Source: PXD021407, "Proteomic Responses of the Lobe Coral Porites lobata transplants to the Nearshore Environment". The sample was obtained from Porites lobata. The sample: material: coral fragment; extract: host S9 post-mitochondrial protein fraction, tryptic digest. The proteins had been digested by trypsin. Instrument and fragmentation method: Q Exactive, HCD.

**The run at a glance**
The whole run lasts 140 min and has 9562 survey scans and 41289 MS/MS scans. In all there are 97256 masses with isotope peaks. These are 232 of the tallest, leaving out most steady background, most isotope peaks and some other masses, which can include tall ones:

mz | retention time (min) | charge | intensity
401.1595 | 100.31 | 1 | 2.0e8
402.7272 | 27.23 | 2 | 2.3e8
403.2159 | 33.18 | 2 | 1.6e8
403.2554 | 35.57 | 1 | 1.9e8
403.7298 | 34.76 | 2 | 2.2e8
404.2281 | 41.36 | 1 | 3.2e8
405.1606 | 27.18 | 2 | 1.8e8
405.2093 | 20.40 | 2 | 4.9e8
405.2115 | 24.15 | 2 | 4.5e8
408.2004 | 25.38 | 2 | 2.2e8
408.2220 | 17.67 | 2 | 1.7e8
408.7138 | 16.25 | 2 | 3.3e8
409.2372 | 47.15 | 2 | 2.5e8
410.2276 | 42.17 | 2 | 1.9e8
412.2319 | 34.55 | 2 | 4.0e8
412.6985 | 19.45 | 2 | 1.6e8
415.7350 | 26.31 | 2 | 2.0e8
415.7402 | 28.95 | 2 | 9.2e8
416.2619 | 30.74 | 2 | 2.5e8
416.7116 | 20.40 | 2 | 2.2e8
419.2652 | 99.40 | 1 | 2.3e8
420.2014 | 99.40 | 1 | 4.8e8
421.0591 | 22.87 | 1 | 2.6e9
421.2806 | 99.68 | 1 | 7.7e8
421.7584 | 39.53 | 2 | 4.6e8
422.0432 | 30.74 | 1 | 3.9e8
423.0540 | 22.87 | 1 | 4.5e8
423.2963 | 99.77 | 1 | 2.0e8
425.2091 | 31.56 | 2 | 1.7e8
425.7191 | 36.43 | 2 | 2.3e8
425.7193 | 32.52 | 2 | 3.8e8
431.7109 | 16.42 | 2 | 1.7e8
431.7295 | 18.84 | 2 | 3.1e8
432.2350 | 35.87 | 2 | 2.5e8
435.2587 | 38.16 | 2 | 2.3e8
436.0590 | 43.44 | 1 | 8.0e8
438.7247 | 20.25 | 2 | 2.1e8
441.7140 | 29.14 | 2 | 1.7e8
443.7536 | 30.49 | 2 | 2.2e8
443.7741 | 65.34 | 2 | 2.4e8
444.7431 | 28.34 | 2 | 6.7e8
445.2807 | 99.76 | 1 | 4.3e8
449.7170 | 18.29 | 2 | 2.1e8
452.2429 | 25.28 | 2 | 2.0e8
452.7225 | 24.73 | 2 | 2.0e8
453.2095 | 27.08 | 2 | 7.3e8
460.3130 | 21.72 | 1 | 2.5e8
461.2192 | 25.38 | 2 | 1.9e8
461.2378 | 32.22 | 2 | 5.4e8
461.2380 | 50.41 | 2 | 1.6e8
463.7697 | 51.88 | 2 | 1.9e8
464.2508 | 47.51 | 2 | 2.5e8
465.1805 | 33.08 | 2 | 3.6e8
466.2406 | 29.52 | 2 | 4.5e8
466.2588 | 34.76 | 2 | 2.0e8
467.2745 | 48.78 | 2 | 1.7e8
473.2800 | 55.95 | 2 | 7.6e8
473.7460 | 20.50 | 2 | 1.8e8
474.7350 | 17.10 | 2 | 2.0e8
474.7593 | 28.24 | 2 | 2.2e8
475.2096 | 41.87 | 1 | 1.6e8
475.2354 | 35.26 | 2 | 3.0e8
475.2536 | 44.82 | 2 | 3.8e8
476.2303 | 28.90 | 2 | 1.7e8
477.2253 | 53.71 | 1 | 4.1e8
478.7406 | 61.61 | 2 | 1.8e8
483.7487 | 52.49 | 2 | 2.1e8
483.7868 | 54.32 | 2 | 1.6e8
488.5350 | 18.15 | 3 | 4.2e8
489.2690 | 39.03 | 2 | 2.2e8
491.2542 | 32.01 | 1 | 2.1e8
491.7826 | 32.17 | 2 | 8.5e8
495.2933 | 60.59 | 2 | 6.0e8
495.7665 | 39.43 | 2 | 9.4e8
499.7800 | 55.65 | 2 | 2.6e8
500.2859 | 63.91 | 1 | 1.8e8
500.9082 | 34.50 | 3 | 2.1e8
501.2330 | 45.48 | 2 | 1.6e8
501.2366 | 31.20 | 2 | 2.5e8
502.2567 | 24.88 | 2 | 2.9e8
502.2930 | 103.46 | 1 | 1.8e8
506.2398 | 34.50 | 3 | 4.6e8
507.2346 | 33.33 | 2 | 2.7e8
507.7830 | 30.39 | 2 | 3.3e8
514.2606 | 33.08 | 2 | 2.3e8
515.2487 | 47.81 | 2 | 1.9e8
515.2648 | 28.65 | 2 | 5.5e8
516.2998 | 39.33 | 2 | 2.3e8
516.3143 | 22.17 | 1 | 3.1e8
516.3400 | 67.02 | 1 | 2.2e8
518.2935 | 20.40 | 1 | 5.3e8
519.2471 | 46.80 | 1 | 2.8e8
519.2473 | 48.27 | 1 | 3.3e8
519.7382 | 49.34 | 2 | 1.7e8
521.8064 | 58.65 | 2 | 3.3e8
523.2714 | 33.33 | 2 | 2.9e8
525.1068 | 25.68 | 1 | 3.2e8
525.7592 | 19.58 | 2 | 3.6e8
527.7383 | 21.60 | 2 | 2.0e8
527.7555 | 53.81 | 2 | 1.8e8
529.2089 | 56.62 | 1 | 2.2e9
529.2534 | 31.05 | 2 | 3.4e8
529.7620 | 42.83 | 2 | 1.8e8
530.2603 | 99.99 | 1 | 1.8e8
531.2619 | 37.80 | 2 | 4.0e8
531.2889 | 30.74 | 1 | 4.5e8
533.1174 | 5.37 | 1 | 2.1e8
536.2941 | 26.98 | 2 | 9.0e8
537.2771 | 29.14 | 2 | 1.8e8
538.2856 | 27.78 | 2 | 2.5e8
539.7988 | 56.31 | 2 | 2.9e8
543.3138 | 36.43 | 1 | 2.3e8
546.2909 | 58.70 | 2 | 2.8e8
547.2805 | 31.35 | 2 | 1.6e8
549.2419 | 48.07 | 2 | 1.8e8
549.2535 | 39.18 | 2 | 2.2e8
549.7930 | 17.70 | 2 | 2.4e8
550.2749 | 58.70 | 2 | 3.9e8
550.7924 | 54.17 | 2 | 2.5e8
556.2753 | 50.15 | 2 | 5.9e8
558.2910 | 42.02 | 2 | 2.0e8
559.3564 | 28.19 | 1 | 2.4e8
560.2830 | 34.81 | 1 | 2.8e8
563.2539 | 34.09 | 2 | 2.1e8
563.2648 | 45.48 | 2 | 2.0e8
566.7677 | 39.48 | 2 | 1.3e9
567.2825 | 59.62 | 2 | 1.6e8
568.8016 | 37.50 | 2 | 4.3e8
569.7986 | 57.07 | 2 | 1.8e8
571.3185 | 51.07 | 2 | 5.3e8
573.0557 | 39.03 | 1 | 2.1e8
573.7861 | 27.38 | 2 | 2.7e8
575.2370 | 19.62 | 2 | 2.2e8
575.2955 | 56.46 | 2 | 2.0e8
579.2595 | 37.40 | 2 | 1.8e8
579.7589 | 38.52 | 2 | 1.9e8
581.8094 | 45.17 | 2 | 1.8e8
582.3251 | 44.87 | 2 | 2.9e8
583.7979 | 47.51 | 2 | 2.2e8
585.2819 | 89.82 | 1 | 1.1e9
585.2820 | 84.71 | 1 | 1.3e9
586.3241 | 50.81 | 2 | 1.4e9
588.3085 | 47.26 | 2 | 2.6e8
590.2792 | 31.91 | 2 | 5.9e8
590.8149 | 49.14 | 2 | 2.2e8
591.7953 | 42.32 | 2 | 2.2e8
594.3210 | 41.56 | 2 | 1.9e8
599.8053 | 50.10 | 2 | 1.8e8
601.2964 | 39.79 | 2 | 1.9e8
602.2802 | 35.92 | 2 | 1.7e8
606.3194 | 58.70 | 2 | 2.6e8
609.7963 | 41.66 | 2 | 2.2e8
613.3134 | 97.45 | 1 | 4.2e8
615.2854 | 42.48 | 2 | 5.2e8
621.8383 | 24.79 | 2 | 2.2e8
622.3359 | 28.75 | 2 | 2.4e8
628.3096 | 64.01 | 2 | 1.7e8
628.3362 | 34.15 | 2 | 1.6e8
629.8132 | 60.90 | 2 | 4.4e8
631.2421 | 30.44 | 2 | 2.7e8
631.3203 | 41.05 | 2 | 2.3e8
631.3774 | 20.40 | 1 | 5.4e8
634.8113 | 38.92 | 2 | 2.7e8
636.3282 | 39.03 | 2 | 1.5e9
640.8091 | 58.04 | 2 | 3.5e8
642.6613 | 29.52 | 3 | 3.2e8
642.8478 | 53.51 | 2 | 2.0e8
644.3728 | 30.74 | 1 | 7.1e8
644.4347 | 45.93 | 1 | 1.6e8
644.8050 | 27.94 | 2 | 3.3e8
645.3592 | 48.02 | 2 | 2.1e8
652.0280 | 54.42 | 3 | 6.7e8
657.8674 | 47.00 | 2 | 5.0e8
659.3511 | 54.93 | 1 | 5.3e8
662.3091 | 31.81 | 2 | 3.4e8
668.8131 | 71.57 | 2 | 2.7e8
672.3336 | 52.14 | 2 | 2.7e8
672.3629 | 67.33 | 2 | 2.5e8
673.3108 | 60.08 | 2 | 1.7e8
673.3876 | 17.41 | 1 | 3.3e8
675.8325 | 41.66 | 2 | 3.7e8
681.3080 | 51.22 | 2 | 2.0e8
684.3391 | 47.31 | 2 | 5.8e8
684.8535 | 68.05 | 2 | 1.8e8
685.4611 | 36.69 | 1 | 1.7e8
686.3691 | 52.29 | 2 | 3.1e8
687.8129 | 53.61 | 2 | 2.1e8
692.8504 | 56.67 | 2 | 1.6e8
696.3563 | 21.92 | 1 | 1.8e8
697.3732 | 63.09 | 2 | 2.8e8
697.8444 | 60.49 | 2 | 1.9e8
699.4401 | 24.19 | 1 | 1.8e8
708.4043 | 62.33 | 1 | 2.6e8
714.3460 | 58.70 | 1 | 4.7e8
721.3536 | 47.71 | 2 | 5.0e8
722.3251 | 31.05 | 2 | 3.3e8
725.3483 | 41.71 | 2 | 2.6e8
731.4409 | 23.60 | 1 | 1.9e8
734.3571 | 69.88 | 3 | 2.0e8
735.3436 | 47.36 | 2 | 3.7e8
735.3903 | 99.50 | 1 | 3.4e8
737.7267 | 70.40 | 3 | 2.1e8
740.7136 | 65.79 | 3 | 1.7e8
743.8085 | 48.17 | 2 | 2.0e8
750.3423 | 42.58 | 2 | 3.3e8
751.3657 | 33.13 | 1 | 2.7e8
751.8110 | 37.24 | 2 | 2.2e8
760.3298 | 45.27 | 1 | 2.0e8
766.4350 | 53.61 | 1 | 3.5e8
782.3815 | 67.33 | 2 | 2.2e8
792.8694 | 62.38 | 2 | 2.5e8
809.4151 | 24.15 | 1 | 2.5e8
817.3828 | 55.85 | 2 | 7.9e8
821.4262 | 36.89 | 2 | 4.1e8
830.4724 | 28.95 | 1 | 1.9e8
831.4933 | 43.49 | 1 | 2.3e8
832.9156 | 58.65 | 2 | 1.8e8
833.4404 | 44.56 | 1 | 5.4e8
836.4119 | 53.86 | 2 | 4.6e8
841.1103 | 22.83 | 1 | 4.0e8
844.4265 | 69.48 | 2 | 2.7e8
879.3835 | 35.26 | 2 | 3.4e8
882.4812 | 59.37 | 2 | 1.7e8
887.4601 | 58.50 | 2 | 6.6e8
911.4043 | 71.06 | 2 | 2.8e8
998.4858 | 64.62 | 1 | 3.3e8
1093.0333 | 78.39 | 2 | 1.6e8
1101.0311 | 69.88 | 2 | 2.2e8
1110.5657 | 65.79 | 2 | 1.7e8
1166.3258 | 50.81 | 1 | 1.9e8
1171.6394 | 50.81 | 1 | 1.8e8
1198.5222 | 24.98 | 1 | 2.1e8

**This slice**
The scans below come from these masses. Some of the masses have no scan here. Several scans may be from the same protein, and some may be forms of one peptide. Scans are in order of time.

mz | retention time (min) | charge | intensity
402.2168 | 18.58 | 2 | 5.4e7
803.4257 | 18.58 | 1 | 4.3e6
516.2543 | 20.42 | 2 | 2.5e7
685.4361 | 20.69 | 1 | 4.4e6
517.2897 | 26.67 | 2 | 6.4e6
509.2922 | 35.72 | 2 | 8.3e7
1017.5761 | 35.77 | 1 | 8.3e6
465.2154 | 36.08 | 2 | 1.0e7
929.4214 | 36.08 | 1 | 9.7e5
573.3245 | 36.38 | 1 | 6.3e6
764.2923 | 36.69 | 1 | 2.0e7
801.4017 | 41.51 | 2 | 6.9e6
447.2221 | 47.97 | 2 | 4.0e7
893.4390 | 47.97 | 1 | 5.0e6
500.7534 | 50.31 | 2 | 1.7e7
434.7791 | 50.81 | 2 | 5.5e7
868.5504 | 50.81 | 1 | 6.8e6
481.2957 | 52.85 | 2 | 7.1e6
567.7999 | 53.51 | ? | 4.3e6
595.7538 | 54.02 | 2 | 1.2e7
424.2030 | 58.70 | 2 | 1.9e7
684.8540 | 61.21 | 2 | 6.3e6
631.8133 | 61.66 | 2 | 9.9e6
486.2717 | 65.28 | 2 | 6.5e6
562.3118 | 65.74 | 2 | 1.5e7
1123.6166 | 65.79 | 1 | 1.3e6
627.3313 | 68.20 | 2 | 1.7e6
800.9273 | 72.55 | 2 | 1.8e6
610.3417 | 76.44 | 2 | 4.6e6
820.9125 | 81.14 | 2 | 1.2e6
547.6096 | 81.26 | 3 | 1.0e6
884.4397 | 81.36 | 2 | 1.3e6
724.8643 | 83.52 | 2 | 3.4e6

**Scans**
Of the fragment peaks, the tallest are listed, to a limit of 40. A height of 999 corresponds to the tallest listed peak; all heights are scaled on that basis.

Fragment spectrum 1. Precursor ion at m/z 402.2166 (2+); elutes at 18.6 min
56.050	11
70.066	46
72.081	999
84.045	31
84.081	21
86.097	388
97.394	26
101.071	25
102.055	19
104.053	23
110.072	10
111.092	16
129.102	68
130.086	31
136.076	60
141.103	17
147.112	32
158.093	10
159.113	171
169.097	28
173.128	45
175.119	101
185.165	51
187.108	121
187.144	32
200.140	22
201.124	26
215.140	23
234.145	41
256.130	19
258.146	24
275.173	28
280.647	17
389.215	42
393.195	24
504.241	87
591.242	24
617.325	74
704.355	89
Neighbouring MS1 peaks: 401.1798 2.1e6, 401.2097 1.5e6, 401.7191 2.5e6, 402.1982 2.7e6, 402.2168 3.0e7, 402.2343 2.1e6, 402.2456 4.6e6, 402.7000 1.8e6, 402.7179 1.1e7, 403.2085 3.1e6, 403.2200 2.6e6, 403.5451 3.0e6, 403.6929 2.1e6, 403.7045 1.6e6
Top candidate: VSIDNQK
Estimated confidence: 95%
Matched peaks: 72.08: imm(V), 84.05: imm(Q-NH3), 84.08: imm(K-NH3), 86.10: imm(L/I), 101.07: imm(Q), 129.10: y1-H2O, 130.09: y1-NH3, 147.11: y1, 159.11: a2, 169.10: b2-H2O, 173.13: internal SI-CO, 187.11: b2, 201.12: internal SI, 258.15: y2-NH3, 275.17: y2, 389.22: y3, 504.24: y4, 617.33: y5, 704.36: y6

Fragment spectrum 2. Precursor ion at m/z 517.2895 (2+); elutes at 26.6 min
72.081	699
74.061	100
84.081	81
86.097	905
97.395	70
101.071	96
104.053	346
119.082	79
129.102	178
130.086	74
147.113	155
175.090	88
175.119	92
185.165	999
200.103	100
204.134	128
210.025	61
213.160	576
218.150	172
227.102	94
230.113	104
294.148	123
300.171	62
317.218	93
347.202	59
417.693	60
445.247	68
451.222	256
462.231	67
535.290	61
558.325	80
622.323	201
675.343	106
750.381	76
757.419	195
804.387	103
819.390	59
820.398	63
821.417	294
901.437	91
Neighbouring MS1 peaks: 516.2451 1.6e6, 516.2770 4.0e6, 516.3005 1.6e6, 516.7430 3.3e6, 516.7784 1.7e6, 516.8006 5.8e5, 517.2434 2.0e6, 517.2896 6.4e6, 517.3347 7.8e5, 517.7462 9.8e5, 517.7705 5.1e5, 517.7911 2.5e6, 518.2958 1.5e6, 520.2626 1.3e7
Top candidate: VLAQSGAIM(ox)K
Estimated confidence: 99%
Matched peaks: 72.08: imm(V), 84.08: imm(K-NH3), 86.10: imm(L/I), 101.07: imm(Q), 104.05: imm(M), 129.10: y1-H2O, 130.09: y1-NH3, 147.11: y1, 185.17: a2, 200.10: internal AQ, 213.16: b2, 294.15: y2, 535.29: y5, 558.33: y6-CH4SO, 622.32: y6, 750.38: y7, 757.42: y8-CH4SO, 804.39: y8-NH3, 821.42: y8

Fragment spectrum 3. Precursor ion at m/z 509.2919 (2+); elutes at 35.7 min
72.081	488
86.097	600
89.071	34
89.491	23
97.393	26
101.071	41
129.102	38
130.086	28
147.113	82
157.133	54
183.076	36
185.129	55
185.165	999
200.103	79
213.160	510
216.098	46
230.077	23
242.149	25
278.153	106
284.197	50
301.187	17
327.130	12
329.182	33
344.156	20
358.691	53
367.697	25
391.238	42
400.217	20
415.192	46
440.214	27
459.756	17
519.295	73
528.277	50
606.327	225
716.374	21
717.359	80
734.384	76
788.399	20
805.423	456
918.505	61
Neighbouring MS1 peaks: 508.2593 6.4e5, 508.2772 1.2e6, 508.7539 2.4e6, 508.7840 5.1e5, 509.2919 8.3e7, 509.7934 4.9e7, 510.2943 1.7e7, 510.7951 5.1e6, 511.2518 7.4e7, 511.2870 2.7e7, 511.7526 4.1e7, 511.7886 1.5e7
Against scan 2, the neutral mass is about 16.00 Da lighter. Recurring here: scan 2's b2 and y1. Moved by the same mass: that scan's y2 to 278.15, y5 to 519.30, y6 to 606.33, y7 to 734.38, y8 to 805.42.
Top candidate: VLAQSGAIMK
Estimated confidence: 99%
Matched peaks: 72.08: imm(V), 86.10: imm(L/I), 101.07: imm(Q), 129.10: y1-H2O, 130.09: y1-NH3, 147.11: y1, 157.13: internal LA-CO, 185.13: internal LA, 185.17: a2, 200.10: internal AQ, 213.16: b2, 216.10: internal QS, 242.15: internal GAI, 278.15: y2, 284.20: b3, 329.18: internal SGAI, 344.16: internal AQSG, 358.69: y7-H2O^2+, 367.70: y7^2+, 391.24: y3, 400.22: internal LAQS, 459.76: y9^2+, 519.30: y5, 606.33: y6, 716.37: y7-H2O, 717.36: y7-NH3, 734.38: y7, 788.40: y8-NH3, 805.42: y8, 918.51: y9

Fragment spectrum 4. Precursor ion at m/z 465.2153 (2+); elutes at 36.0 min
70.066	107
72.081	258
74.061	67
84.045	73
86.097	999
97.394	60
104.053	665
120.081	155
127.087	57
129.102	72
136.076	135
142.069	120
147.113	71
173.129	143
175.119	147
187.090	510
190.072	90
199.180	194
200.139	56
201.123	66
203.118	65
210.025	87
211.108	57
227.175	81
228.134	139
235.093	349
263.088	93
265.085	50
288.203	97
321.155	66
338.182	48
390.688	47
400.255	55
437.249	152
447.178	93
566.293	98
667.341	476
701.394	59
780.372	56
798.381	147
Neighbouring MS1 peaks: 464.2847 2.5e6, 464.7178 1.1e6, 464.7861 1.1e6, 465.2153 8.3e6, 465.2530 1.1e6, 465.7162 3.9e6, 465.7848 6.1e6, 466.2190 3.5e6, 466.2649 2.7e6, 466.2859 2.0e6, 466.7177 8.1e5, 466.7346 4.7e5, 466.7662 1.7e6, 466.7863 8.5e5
Top candidate: MMTEVYR
Estimated confidence: 99%
Matched peaks: 72.08: imm(V), 74.06: imm(T), 84.05: imm(E-H2O), 104.05: imm(M), 136.08: imm(Y), 175.12: y1, 235.09: a2, 263.09: b2, 321.16: y2-NH3, 338.18: y2, 390.69: y6-H2O^2+, 437.25: y3, 566.29: y4, 667.34: y5, 780.37: y6-H2O, 798.38: y6

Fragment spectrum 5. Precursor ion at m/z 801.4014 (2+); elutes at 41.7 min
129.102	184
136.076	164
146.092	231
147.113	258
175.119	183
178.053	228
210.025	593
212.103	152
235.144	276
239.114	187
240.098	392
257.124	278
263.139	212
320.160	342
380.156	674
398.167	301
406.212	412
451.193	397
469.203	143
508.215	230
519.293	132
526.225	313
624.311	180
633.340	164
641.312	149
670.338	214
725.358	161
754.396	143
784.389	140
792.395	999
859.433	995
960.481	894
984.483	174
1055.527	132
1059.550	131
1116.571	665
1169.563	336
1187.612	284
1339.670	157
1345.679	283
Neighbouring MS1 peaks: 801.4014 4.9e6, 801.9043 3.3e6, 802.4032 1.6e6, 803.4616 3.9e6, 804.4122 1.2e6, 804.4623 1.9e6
Top candidate: YVGINATEINHSAGR
Estimated confidence: 90%
Matched peaks: 136.08: imm(Y), 175.12: y1, 235.14: a2, 263.14: b2, 320.16: b3, 641.31: y6, 670.34: y13^2+, 754.40: y7, 792.40: precursor-H2O^2+, 984.48: y9, 1055.53: y10, 1169.56: y11, 1339.67: y13

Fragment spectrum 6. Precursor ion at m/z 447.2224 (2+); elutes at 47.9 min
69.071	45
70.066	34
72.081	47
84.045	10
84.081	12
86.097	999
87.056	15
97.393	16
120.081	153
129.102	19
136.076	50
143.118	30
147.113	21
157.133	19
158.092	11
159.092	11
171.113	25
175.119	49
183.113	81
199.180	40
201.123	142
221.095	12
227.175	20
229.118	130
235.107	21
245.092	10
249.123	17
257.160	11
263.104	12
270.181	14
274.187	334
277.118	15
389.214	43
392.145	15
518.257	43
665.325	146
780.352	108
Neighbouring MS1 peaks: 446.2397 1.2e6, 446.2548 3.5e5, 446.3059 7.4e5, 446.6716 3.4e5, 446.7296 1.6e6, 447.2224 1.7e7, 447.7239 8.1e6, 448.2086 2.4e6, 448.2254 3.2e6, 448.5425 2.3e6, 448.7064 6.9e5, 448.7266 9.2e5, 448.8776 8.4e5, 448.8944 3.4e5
Top candidate: IDFEDVR
Estimated confidence: 90%
Matched peaks: 72.08: imm(V), 84.05: imm(E-H2O), 86.10: imm(L/I), 120.08: imm(F), 158.09: y1-NH3, 175.12: y1, 201.12: a2, 229.12: b2, 235.11: internal DF-CO, 249.12: internal FE-CO, 257.16: y2-NH3, 263.10: internal DF, 274.19: y2, 277.12: internal FE, 389.21: y3, 392.15: internal DFE, 518.26: y4, 665.33: y5, 780.35: y6

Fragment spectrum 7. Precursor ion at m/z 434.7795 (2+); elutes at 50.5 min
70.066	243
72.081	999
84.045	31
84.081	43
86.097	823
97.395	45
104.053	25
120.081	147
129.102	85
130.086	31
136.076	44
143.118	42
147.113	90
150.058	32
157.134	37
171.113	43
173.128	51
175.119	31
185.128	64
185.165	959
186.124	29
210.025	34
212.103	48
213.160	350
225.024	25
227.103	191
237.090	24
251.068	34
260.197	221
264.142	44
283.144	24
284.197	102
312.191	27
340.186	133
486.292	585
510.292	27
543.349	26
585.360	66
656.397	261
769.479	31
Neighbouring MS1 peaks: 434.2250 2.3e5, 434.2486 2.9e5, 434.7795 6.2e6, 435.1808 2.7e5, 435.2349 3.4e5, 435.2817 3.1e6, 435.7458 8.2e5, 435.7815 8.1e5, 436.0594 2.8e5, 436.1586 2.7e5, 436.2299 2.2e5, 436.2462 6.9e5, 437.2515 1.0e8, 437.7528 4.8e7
Top candidate: VLAVPEIK
Estimated confidence: 99%
Matched peaks: 70.07: imm(P), 72.08: imm(V), 84.05: imm(E-H2O), 84.08: imm(K-NH3), 86.10: imm(L/I), 129.10: y1-H2O, 130.09: y1-NH3, 143.12: internal AV-CO, 147.11: y1, 157.13: internal LA-CO, 171.11: internal AV, 185.13: internal LA, 185.17: a2, 213.16: b2, 227.10: internal PE, 260.20: y2, 284.20: b3, 340.19: internal PEI, 486.29: y4, 585.36: y5, 656.40: y6, 769.48: y7

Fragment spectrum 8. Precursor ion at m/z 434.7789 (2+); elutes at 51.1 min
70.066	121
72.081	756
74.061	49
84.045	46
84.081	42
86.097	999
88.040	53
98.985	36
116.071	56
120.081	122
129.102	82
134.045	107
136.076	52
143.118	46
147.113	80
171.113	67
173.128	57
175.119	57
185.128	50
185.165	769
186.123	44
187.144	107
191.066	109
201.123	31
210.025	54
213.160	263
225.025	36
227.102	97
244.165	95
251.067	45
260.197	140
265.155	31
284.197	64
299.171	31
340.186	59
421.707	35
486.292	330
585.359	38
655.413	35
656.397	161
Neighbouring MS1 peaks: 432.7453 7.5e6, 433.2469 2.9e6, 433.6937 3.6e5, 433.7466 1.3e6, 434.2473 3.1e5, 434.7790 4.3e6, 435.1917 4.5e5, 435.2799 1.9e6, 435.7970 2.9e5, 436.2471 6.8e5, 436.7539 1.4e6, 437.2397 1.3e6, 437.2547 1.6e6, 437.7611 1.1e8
The same precursor as scan 7. Shared peaks include that scan's b2, b3, y1, y2, y4, y5 and y6.
Top candidate: VLAVPEIK
Estimated confidence: 99%
Matched peaks: 70.07: imm(P), 72.08: imm(V), 84.05: imm(E-H2O), 84.08: imm(K-NH3), 86.10: imm(L/I), 129.10: y1-H2O, 143.12: internal AV-CO, 147.11: y1, 171.11: internal AV, 185.13: internal LA, 185.17: a2, 213.16: b2, 227.10: internal PE, 260.20: y2, 284.20: b3, 340.19: internal PEI, 486.29: y4, 585.36: y5, 656.40: y6

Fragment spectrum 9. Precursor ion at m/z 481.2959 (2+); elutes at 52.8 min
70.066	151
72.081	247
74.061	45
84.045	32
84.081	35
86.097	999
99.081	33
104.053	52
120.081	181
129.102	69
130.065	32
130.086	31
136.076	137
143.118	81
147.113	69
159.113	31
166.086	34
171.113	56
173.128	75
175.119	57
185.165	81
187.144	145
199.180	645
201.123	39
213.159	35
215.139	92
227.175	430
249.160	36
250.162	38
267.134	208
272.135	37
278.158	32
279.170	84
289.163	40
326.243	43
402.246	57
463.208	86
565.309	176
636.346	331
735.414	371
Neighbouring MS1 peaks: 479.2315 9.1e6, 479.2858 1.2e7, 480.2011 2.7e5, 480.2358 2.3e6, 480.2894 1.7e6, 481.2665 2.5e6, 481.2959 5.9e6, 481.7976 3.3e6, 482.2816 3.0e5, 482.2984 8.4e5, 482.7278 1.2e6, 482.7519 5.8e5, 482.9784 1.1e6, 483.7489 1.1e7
Top candidate: LLVAYINR
Estimated confidence: 99%
Matched peaks: 72.08: imm(V), 86.10: imm(L/I), 136.08: imm(Y), 143.12: internal VA-CO, 171.11: internal VA, 175.12: y1, 185.17: internal LV-CO, 199.18: a2, 213.16: internal LV, 227.18: b2, 272.14: y2-NH3, 289.16: y2, 326.24: b3, 402.25: y3, 565.31: y4, 636.35: y5, 735.41: y6

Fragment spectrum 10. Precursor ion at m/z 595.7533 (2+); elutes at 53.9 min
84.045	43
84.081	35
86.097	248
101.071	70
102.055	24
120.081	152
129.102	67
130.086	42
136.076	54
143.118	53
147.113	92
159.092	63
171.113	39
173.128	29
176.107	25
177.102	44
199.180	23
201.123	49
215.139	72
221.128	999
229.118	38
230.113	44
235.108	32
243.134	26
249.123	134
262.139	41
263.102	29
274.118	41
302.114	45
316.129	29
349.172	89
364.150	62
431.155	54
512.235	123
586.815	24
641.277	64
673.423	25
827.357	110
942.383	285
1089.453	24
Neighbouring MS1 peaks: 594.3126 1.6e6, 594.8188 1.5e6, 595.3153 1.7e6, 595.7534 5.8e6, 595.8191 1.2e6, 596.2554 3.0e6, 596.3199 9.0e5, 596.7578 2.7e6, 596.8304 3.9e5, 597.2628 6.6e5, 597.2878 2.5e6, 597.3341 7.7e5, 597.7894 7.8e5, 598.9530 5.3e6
Top candidate: TFDWEYSDK
Estimated confidence: 99%
Matched peaks: 84.05: imm(E-H2O), 84.08: imm(K-NH3), 102.06: imm(E), 120.08: imm(F), 129.10: y1-H2O, 130.09: y1-NH3, 136.08: imm(Y), 147.11: y1, 159.09: imm(W), 221.13: a2, 235.11: internal FD-CO, 249.12: b2, 262.14: y2, 263.10: internal FD, 274.12: internal DW-CO, 302.11: internal DW, 316.13: internal WE, 349.17: y3, 364.15: b3, 431.16: internal DWE, 512.24: y4, 641.28: y5, 827.36: y6, 942.38: y7, 1089.45: y8

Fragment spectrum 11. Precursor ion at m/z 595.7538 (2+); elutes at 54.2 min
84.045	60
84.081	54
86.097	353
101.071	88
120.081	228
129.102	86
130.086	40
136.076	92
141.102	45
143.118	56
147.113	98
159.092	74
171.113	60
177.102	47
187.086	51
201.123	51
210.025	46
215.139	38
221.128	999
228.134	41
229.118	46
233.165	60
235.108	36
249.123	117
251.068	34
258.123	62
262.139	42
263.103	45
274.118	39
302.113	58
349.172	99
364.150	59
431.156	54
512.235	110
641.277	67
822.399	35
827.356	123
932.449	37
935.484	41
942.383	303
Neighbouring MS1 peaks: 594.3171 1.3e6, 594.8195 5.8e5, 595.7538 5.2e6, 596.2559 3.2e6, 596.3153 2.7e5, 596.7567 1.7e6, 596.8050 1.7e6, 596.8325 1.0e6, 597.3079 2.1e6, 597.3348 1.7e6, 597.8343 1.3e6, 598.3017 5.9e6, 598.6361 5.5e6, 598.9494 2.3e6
The same precursor as scan 10 and at about the same time. Recurring here: that scan's b3, y1, y2, y3, y4, y5, y6 and y7.
Top candidate: TFDWEYSDK
Estimated confidence: 99%
Matched peaks: 84.05: imm(E-H2O), 84.08: imm(K-NH3), 120.08: imm(F), 129.10: y1-H2O, 130.09: y1-NH3, 136.08: imm(Y), 147.11: y1, 159.09: imm(W), 221.13: a2, 235.11: internal FD-CO, 249.12: b2, 262.14: y2, 263.10: internal FD, 274.12: internal DW-CO, 302.11: internal DW, 349.17: y3, 364.15: b3, 431.16: internal DWE, 512.24: y4, 641.28: y5, 827.36: y6, 942.38: y7

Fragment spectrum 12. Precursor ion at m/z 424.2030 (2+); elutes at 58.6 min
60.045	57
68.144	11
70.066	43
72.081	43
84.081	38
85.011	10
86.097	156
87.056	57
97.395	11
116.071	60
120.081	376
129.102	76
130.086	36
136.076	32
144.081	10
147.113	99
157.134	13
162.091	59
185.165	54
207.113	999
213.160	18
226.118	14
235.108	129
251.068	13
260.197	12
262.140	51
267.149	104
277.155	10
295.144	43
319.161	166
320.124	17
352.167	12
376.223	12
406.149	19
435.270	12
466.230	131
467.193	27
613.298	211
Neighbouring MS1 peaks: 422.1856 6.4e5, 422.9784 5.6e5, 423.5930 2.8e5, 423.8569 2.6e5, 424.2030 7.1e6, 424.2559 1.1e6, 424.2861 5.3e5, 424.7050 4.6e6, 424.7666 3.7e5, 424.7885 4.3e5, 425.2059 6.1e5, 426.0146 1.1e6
Top candidate: SFFFGDK
Estimated confidence: 99%
Matched peaks: 60.05: a1, 84.08: imm(K-NH3), 120.08: imm(F), 129.10: y1-H2O, 130.09: y1-NH3, 147.11: y1, 207.11: a2, 235.11: b2, 262.14: y2, 267.15: internal FF-CO, 295.14: internal FF, 319.16: y3, 320.12: internal FGD, 352.17: internal FFG, 466.23: y4, 467.19: internal FFGD, 613.30: y5

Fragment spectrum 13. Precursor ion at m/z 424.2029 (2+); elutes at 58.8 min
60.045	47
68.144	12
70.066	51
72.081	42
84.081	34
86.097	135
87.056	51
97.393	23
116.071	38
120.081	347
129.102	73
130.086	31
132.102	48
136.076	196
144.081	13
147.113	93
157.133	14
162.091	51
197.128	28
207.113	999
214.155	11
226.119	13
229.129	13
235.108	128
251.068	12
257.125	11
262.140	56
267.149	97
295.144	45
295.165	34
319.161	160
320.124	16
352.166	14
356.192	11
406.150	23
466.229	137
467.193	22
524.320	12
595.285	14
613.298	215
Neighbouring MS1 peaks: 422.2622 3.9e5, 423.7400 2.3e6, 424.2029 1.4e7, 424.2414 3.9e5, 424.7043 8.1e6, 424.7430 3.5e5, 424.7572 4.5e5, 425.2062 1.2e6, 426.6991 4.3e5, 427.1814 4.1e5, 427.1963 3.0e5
The same precursor as scan 12 and at about the same time. Recurring here: that scan's b2, y1, y2, y3, y4 and y5.
Top candidate: SFFFGDK
Estimated confidence: 99%
Matched peaks: 60.05: a1, 84.08: imm(K-NH3), 120.08: imm(F), 129.10: y1-H2O, 130.09: y1-NH3, 147.11: y1, 207.11: a2, 235.11: b2, 262.14: y2, 267.15: internal FF-CO, 295.14: internal FF, 319.16: y3, 320.12: internal FGD, 352.17: internal FFG, 466.23: y4, 467.19: internal FFGD, 595.29: y5-H2O, 613.30: y5

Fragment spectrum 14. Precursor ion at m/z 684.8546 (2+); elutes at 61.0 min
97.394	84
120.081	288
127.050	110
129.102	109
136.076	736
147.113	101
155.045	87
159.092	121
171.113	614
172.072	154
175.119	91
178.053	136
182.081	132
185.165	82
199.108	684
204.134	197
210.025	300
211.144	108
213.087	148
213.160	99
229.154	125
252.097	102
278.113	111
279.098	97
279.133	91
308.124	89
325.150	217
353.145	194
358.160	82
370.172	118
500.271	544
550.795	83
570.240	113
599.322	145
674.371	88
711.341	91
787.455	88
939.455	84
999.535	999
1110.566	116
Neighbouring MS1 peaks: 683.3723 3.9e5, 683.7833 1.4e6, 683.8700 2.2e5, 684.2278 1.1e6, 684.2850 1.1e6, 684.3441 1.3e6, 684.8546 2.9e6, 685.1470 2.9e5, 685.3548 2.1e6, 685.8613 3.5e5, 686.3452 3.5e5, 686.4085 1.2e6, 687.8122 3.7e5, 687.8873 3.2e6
Top candidate: GNPTPDIDELIGK
Estimated confidence: 99%
Matched peaks: 129.10: y1-H2O, 147.11: y1, 155.05: b2-NH3, 172.07: b2, 204.13: y2, 252.10: b3-NH3, 353.15: b4-NH3, 358.16: internal IDE, 370.17: b4, 500.27: y9^2+, 550.80: y10^2+, 570.24: internal PDIDE, 599.32: y11^2+, 674.37: y6, 787.46: y7, 999.54: y9

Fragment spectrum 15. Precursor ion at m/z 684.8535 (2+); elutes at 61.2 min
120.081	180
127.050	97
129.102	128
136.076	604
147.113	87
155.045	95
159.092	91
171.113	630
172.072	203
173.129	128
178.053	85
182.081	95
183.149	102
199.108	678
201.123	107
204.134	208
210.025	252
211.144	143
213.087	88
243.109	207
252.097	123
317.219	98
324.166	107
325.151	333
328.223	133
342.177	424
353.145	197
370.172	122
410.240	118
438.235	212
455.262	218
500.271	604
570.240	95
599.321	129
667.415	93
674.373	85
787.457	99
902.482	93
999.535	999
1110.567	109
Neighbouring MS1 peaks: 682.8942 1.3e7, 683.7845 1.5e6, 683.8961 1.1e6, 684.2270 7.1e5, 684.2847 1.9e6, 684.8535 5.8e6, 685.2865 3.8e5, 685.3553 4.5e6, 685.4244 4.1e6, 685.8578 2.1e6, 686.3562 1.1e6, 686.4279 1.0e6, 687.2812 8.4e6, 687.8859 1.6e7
Same precursor as scan 14 and at about the same time. Recurring here: scan 14's b4, y1, y2, y6, y7, y9, y9^2+ and y11^2+.
Top candidate: GNPTPDIDELIGK
Estimated confidence: 99%
Matched peaks: 129.10: y1-H2O, 147.11: y1, 155.05: b2-NH3, 172.07: b2, 204.13: y2, 252.10: b3-NH3, 317.22: y3, 342.18: a4, 353.15: b4-NH3, 370.17: b4, 500.27: y9^2+, 570.24: internal PDIDE, 599.32: y11^2+, 674.37: y6, 787.46: y7, 902.48: y8, 999.54: y9

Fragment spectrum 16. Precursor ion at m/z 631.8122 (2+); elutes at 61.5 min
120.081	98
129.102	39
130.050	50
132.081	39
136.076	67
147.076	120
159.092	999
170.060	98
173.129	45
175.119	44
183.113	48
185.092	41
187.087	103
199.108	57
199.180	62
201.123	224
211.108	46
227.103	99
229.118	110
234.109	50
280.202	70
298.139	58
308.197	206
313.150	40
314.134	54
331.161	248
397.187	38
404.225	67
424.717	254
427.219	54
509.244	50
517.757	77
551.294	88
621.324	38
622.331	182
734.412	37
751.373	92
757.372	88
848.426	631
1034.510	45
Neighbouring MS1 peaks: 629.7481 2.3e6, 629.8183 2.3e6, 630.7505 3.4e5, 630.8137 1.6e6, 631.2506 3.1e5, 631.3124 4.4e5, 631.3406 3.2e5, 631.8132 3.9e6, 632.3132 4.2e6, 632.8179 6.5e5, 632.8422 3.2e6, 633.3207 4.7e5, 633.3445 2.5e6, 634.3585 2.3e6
Top candidate: EVWPEAFTAGR
Estimated confidence: 99%
Matched peaks: 120.08: imm(F), 159.09: imm(W), 175.12: y1, 199.11: internal PE-CO, 201.12: a2, 211.11: b2-H2O, 227.10: internal PE, 229.12: b2, 298.14: internal PEA, 397.19: b3-H2O, 404.23: y4, 424.72: y8^2+, 509.24: y9-NH3^2+, 517.76: y9^2+, 551.29: y5, 622.33: y6, 751.37: y7, 848.43: y8, 1034.51: y9

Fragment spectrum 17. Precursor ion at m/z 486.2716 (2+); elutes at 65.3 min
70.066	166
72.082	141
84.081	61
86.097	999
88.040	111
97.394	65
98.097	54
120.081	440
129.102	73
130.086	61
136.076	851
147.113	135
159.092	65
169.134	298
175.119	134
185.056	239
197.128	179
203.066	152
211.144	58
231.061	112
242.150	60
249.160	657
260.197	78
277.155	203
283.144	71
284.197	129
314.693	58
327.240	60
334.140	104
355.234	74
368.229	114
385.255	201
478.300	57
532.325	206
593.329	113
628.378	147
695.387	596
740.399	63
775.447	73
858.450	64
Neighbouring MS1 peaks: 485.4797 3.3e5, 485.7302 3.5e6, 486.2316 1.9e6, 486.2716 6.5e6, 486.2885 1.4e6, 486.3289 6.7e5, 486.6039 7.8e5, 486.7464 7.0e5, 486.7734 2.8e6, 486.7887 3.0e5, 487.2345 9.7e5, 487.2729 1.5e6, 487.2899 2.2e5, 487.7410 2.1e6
Top candidate: LYYFPIR
Estimated confidence: 99%
Matched peaks: 70.07: imm(P), 86.10: imm(L/I), 120.08: imm(F), 136.08: imm(Y), 175.12: y1, 211.14: internal PI, 249.16: a2, 277.16: b2, 368.23: y3-NH3, 385.26: y3, 532.33: y4, 695.39: y5, 858.45: y6

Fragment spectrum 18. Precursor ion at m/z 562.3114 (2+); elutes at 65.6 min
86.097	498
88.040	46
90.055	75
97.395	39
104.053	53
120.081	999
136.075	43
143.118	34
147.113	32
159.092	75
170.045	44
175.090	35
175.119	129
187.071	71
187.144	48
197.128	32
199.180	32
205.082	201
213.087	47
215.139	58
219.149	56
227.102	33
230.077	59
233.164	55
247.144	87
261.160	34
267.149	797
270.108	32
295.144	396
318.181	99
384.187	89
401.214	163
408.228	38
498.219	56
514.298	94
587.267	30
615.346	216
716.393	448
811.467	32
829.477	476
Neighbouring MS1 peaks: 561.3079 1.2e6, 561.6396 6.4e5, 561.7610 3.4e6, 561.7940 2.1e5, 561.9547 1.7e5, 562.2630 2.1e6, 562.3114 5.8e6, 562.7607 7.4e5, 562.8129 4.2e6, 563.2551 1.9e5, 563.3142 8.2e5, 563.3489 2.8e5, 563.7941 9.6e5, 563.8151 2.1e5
Top candidate: FFLTTLPER
Estimated confidence: 99%
Matched peaks: 86.10: imm(L/I), 120.08: imm(F), 175.12: y1, 187.14: internal LT-CO, 197.13: internal LT-H2O, 215.14: internal LT, 227.10: internal PE, 233.16: internal FL-CO, 261.16: internal FL, 267.15: a2, 295.14: b2, 384.19: y3-NH3, 401.21: y3, 408.23: b3, 514.30: y4, 615.35: y5, 716.39: y6, 811.47: y7-H2O, 829.48: y7

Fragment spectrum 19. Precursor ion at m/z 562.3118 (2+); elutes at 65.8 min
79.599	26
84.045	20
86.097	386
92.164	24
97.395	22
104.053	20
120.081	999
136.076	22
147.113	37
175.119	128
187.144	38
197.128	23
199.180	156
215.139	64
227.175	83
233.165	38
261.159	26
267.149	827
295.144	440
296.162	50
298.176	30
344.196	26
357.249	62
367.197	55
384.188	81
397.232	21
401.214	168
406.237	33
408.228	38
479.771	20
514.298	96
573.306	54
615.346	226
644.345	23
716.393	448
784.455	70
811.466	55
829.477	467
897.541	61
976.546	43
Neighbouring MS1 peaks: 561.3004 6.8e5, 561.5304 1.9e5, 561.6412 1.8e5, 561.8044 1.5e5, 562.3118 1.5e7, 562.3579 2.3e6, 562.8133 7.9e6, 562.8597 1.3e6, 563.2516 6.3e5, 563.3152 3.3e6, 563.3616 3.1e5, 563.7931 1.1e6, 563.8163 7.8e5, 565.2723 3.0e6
The same precursor as scan 18 and at about the same time. Shared peaks include scan 18's b2, b3, y1, y3, y4, y5, y6 and y7.
Top candidate: FFLTTLPER
Estimated confidence: 99%
Matched peaks: 84.05: imm(E-H2O), 86.10: imm(L/I), 120.08: imm(F), 175.12: y1, 187.14: internal LT-CO, 197.13: internal LT-H2O, 215.14: internal LT, 233.17: internal FL-CO, 261.16: internal FL, 267.15: a2, 295.14: b2, 384.19: y3-NH3, 401.21: y3, 406.24: y7-H2O^2+, 408.23: b3, 479.77: y8-H2O^2+, 514.30: y4, 615.35: y5, 716.39: y6, 811.47: y7-H2O, 829.48: y7, 976.55: y8

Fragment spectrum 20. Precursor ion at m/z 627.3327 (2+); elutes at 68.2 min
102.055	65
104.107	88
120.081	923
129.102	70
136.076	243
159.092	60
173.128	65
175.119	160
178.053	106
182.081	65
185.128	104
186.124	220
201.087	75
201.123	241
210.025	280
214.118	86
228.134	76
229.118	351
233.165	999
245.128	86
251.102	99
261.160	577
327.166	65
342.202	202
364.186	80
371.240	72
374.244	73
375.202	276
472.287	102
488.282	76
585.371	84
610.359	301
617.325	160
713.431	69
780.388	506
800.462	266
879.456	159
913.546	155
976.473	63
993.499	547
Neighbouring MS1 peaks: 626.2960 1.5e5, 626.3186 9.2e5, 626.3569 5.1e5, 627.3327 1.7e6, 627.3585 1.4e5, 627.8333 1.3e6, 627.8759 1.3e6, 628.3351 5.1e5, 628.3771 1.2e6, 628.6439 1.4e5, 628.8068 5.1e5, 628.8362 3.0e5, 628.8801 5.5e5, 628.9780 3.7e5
Top candidate: FINVYEELAR
Estimated confidence: 99%
Matched peaks: 102.06: imm(E), 120.08: imm(F), 136.08: imm(Y), 175.12: y1, 185.13: internal LA, 186.12: internal NV-CO, 214.12: internal NV, 228.13: internal IN, 233.17: a2, 261.16: b2, 375.20: b3, 488.28: y4, 617.33: y5, 780.39: y6, 879.46: y7, 976.47: y8-NH3, 993.50: y8

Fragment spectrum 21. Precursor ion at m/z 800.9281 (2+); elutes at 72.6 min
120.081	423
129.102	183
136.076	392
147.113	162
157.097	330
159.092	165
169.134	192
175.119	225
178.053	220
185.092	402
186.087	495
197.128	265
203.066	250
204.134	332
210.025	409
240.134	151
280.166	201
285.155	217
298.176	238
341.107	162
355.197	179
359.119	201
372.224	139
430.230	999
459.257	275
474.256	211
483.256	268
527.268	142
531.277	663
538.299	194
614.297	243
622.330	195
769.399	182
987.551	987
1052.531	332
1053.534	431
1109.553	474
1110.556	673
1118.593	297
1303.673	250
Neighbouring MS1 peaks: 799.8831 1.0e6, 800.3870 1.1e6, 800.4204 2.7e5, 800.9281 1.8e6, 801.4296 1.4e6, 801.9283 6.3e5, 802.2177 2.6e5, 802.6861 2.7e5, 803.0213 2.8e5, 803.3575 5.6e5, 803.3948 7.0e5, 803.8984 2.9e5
Top candidate: SPLGQMPFLVTPEGK
Estimated confidence: 99%
Matched peaks: 120.08: imm(F), 129.10: y1-H2O, 147.11: y1, 157.10: a2, 185.09: b2, 186.09: internal GQ, 204.13: y2, 280.17: b3-H2O, 298.18: b3, 355.20: b4, 430.23: y4, 483.26: b5, 527.27: internal PLGQM, 531.28: y5, 614.30: b6, 987.55: y9, 1053.53: b10-NH3, 1118.59: y10, 1303.67: y12

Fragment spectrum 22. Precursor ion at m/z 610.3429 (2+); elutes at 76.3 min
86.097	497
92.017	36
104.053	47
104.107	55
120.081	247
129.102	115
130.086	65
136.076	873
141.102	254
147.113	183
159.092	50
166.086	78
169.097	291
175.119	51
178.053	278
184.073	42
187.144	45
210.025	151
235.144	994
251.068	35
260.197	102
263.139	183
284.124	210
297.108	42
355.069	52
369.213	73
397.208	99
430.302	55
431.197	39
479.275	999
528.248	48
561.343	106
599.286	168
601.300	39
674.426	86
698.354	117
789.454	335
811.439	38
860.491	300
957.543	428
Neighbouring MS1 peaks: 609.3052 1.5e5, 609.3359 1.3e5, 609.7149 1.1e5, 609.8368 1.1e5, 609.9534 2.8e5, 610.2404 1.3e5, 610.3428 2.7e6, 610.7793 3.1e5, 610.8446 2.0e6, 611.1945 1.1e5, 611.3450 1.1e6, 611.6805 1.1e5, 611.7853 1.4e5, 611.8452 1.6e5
Top candidate: YVPADIMAVLK
Estimated confidence: 99%
Matched peaks: 86.10: imm(L/I), 104.05: imm(M), 129.10: y1-H2O, 130.09: y1-NH3, 136.08: imm(Y), 141.10: internal PA-CO, 147.11: y1, 169.10: internal PA, 235.14: a2, 260.20: y2, 263.14: b2, 284.12: internal PAD, 397.21: internal PADI, 430.30: y4, 431.20: internal ADIM, 479.28: y9^2+, 528.25: b5-H2O, 561.34: y5, 599.29: internal PADIMA, 674.43: y6, 789.45: y7, 860.49: y8, 957.54: y9

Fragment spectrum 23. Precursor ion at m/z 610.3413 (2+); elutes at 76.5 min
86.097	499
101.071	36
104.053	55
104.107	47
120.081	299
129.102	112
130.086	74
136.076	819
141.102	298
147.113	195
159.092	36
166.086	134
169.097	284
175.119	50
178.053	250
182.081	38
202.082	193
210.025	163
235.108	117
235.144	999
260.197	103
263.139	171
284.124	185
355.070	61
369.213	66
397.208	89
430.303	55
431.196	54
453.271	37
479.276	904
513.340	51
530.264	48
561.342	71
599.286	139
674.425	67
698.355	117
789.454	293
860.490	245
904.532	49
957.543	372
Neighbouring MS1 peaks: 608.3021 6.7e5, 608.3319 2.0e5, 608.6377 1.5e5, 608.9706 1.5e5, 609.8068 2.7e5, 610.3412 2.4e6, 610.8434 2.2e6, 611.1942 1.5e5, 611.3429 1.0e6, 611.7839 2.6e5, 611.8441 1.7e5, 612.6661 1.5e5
Same precursor as scan 22 and at about the same time. Recurring here: scan 22's y2, y4, y5, y6, y7, y8, y9 and y9^2+.
Top candidate: YVPADIMAVLK
Estimated confidence: 99%
Matched peaks: 86.10: imm(L/I), 104.05: imm(M), 129.10: y1-H2O, 130.09: y1-NH3, 136.08: imm(Y), 141.10: internal PA-CO, 147.11: y1, 169.10: internal PA, 235.14: a2, 260.20: y2, 263.14: b2, 284.12: internal PAD, 397.21: internal PADI, 430.30: y4, 431.20: internal ADIM, 479.28: y9^2+, 561.34: y5, 599.29: internal PADIMA, 674.43: y6, 789.45: y7, 860.49: y8, 957.54: y9

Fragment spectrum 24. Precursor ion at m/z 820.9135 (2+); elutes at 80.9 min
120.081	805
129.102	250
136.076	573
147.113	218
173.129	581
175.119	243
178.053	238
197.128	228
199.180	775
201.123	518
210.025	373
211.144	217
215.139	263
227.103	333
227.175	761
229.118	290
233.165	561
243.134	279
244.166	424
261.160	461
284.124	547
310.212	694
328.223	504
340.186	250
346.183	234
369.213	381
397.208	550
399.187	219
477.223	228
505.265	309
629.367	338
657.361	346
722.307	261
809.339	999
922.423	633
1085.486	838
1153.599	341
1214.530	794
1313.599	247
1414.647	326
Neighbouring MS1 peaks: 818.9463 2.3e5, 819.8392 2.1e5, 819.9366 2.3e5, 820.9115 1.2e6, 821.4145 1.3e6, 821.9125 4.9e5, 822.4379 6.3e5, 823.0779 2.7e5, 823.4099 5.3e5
Top candidate: LLTVEYLSNMMNGR
Estimated confidence: 99%
Matched peaks: 136.08: imm(Y), 173.13: internal TV-CO, 175.12: y1, 197.13: internal LT-H2O, 199.18: a2, 201.12: internal TV, 215.14: internal LT, 227.18: b2, 229.12: internal VE, 310.21: b3-H2O, 328.22: b3, 346.18: y3, 477.22: y4, 505.27: internal VEYL, 722.31: y6, 809.34: y7, 922.42: y8, 1085.49: y9, 1214.53: y10, 1313.60: y11, 1414.65: y12

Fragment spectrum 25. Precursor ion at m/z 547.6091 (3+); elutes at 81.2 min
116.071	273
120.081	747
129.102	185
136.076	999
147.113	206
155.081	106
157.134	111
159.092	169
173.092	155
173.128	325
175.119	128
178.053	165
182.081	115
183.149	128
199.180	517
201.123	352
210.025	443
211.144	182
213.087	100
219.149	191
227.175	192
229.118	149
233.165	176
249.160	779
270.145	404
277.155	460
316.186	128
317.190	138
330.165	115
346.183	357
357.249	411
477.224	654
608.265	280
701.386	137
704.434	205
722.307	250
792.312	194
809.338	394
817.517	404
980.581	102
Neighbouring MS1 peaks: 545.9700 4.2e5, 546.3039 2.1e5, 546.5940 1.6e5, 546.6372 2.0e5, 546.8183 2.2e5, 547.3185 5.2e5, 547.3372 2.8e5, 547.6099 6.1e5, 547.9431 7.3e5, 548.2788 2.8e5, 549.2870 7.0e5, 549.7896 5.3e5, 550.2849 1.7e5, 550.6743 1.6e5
The same neutral mass as scan 24, in a different charge state and at about the same time. The peaks in common include scan 24's b2, y1, y3, y4, y6 and y7.
Top candidate: LLTVEYLSNMMNGR
Estimated confidence: 99%
Matched peaks: 136.08: imm(Y), 175.12: y1, 199.18: a2, 227.18: b2, 330.17: internal TVE, 346.18: y3, 477.22: y4, 608.27: y5, 701.39: b6-H2O, 722.31: y6, 792.31: y7-NH3, 809.34: y7

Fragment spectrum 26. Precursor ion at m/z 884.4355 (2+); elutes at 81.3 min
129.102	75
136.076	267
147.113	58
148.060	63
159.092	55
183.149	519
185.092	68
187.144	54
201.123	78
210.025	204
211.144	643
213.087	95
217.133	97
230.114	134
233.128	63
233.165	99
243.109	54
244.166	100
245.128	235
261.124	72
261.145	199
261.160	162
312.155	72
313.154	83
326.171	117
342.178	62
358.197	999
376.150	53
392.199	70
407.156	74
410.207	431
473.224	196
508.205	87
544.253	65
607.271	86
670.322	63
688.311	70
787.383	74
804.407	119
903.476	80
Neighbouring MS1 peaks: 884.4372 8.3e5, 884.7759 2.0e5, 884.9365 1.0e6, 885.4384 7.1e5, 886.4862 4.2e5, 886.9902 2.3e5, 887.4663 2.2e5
Top candidate: FLMAQNVVTQYDPLE
Estimated confidence: 99%
Matched peaks: 136.08: imm(Y), 148.06: y1, 233.17: a2, 261.15: y2, 261.16: b2, 326.17: internal DPL, 342.18: internal QNV, 358.20: y3, 376.15: internal YDP, 392.20: b3, 407.16: internal QYD, 473.22: y4, 508.21: internal TQYD, 688.31: b6-NH3, 787.38: b7-NH3, 804.41: b7, 903.48: b8

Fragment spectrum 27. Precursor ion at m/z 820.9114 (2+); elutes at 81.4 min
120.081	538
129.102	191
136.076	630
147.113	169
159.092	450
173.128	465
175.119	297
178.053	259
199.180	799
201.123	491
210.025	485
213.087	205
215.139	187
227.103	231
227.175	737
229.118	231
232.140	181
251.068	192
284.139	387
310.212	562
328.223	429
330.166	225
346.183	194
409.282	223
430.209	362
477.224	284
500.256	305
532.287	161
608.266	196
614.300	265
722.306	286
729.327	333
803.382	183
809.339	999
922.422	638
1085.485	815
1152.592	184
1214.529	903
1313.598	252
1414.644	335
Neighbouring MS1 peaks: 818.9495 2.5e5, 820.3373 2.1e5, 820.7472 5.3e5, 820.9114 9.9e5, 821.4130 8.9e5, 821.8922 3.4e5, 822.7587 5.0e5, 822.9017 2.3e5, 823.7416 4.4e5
Same neutral mass as scan 25, in a different charge state and at about the same time. Recurring here: that scan's b2, y1, y3, y4, y5, y6 and y7.
Top candidate: LLTVEYLSNMMNGR
Estimated confidence: 99%
Matched peaks: 136.08: imm(Y), 173.13: internal TV-CO, 175.12: y1, 199.18: a2, 201.12: internal TV, 215.14: internal LT, 227.18: b2, 229.12: internal VE, 232.14: y2, 310.21: b3-H2O, 328.22: b3, 330.17: internal TVE, 346.18: y3, 409.28: b4-H2O, 477.22: y4, 608.27: y5, 722.31: y6, 809.34: y7, 922.42: y8, 1085.49: y9, 1214.53: y10, 1313.60: y11, 1414.64: y12

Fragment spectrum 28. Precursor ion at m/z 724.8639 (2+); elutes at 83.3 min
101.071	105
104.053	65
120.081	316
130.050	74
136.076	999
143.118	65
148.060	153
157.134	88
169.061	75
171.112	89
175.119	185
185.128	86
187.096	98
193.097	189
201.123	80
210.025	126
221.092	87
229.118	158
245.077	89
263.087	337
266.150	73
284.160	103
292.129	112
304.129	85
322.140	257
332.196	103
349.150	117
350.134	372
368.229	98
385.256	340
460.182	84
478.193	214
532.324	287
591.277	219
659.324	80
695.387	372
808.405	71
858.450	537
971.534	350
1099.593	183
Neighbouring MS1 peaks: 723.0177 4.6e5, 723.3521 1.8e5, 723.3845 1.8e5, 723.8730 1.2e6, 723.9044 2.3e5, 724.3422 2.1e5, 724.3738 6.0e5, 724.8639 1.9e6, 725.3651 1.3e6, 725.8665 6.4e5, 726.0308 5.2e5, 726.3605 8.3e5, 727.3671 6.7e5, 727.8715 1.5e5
Relative to scan 17, this peptide measures about 477.18 Da heavier. Shared peaks include that scan's y1, y3, y4, y5 and y6.
Top candidate: (ac)-SGYQLYYFPIR
Estimated confidence: 99%
Matched peaks: 101.07: imm(Q), 120.08: imm(F), 130.05: b1, 136.08: imm(Y), 169.06: b2-H2O, 175.12: y1, 193.10: internal GY-CO, 221.09: internal GY, 292.13: internal YQ, 322.14: a3, 349.15: internal GYQ, 350.13: b3, 368.23: y3-NH3, 385.26: y3, 460.18: b4-H2O, 478.19: b4, 532.32: y4, 591.28: b5, 695.39: y5, 858.45: y6, 971.53: y7, 1099.59: y8

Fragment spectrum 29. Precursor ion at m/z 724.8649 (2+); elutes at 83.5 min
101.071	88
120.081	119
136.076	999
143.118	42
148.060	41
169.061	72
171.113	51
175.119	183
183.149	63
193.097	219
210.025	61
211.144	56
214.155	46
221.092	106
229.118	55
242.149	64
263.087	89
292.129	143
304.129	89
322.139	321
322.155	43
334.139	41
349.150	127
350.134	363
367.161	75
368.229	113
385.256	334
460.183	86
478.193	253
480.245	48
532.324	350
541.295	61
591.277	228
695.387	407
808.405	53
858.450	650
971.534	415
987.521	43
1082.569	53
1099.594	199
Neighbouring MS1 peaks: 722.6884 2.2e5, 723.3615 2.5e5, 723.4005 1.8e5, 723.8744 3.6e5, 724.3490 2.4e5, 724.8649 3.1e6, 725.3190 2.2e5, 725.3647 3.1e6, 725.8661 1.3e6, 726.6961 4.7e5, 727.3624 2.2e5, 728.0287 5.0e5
The same precursor as scan 28 and at about the same time. Shared peaks include that scan's b5, y1, y3, y4, y5, y6, y7 and y8.
Top candidate: (ac)-SGYQLYYFPIR
Estimated confidence: 99%
Matched peaks: 101.07: imm(Q), 120.08: imm(F), 136.08: imm(Y), 169.06: b2-H2O, 175.12: y1, 183.15: internal PI-CO, 193.10: internal GY-CO, 211.14: internal PI, 214.16: internal QL-CO, 221.09: internal GY, 242.15: internal QL, 292.13: internal YQ, 322.14: a3, 349.15: internal GYQ, 350.13: b3, 368.23: y3-NH3, 385.26: y3, 460.18: b4-H2O, 478.19: b4, 532.32: y4, 591.28: b5, 695.39: y5, 858.45: y6, 971.53: y7, 1082.57: y8-NH3, 1099.59: y8

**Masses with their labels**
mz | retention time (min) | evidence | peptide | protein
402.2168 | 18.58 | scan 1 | VSIDNQK | Glutathione S-transferase (A0ABN8Q1F9)
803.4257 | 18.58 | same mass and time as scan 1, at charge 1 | VSIDNQK | Glutathione S-transferase (A0ABN8Q1F9)
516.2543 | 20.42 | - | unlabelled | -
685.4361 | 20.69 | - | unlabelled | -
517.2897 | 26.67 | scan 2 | VLAQSGAIM(ox)K | Glutathione S-transferase (A0ABN8Q1F9)
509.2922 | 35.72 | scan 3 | VLAQSGAIMK | Glutathione S-transferase (A0ABN8Q1F9)
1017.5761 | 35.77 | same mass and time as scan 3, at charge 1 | VLAQSGAIMK | Glutathione S-transferase (A0ABN8Q1F9)
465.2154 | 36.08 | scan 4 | MMTEVYR | Bleomycin hydrolase (A0ABN8NS19)
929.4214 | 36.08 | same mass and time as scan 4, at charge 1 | MMTEVYR | Bleomycin hydrolase (A0ABN8NS19)
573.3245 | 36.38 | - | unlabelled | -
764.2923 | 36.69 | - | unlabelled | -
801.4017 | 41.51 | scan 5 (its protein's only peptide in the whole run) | YVGINATEINHSAGR | Enoyl reductase (ER) domain-containing protein (A0ABN8QXB2) (rests on one peptide)
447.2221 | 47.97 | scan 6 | IDFEDVR | Glutathione S-transferase (A0ABN8Q1F9)
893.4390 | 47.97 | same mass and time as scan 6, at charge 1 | IDFEDVR | Glutathione S-transferase (A0ABN8Q1F9)
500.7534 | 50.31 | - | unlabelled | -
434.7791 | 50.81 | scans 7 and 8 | VLAVPEIK | Glutathione S-transferase (A0ABN8Q1F9)
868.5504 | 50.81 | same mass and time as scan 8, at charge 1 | VLAVPEIK | Glutathione S-transferase (A0ABN8Q1F9)
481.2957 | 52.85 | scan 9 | LLVAYINR | Glutathione S-transferase (A0ABN8Q1F9)
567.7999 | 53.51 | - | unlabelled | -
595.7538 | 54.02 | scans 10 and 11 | TFDWEYSDK | Bleomycin hydrolase (A0ABN8NS19)
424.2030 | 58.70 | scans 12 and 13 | SFFFGDK | Glutathione S-transferase (A0ABN8Q1F9)
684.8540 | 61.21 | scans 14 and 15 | GNPTPDIDELIGK | Glutathione S-transferase (A0ABN8Q1F9)
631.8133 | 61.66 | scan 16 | EVWPEAFTAGR | Bleomycin hydrolase (A0ABN8NS19)
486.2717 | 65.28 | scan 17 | LYYFPIR | Glutathione S-transferase (A0ABN8Q1F9)
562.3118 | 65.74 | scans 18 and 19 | FFLTTLPER | Glutathione S-transferase (A0ABN8Q1F9)
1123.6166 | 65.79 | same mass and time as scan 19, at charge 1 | FFLTTLPER | Glutathione S-transferase (A0ABN8Q1F9)
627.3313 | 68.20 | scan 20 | FINVYEELAR | Bleomycin hydrolase (A0ABN8NS19)
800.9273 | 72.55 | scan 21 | SPLGQMPFLVTPEGK | Glutathione S-transferase (A0ABN8Q1F9)
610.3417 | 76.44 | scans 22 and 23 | YVPADIMAVLK | Bleomycin hydrolase (A0ABN8NS19)
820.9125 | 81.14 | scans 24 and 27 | LLTVEYLSNMMNGR | Bleomycin hydrolase (A0ABN8NS19)
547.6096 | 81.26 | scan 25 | LLTVEYLSNMMNGR | Bleomycin hydrolase (A0ABN8NS19)
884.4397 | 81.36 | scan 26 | FLMAQNVVTQYDPLE | Bleomycin hydrolase (A0ABN8NS19)
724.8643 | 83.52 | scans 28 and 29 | (ac)-SGYQLYYFPIR | Glutathione S-transferase (A0ABN8Q1F9)

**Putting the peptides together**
- Scans 1, 2, 3, 6, 7, 8, 9, 12, 13, 14, 15, 17, 18, 19, 21, 28 and 29: 11 peptides of Glutathione S-transferase (PLOB_00001229, A0ABN8Q1F9). These scans cover residues 2-12, 27-33, 63-72, 124-132, 197-211, 297-303, 320-326, 329-341 and 344-359 of its 370 residues.
- Scans 4, 10, 11, 16, 20, 22, 23, 24, 25, 26 and 27: 7 peptides of Bleomycin hydrolase (PLOB_00027761, A0ABN8NS19). These scans cover residues 24-38, 113-122, 162-172, 211-217, 229-237, 280-293 and 442-452 of its 481 residues.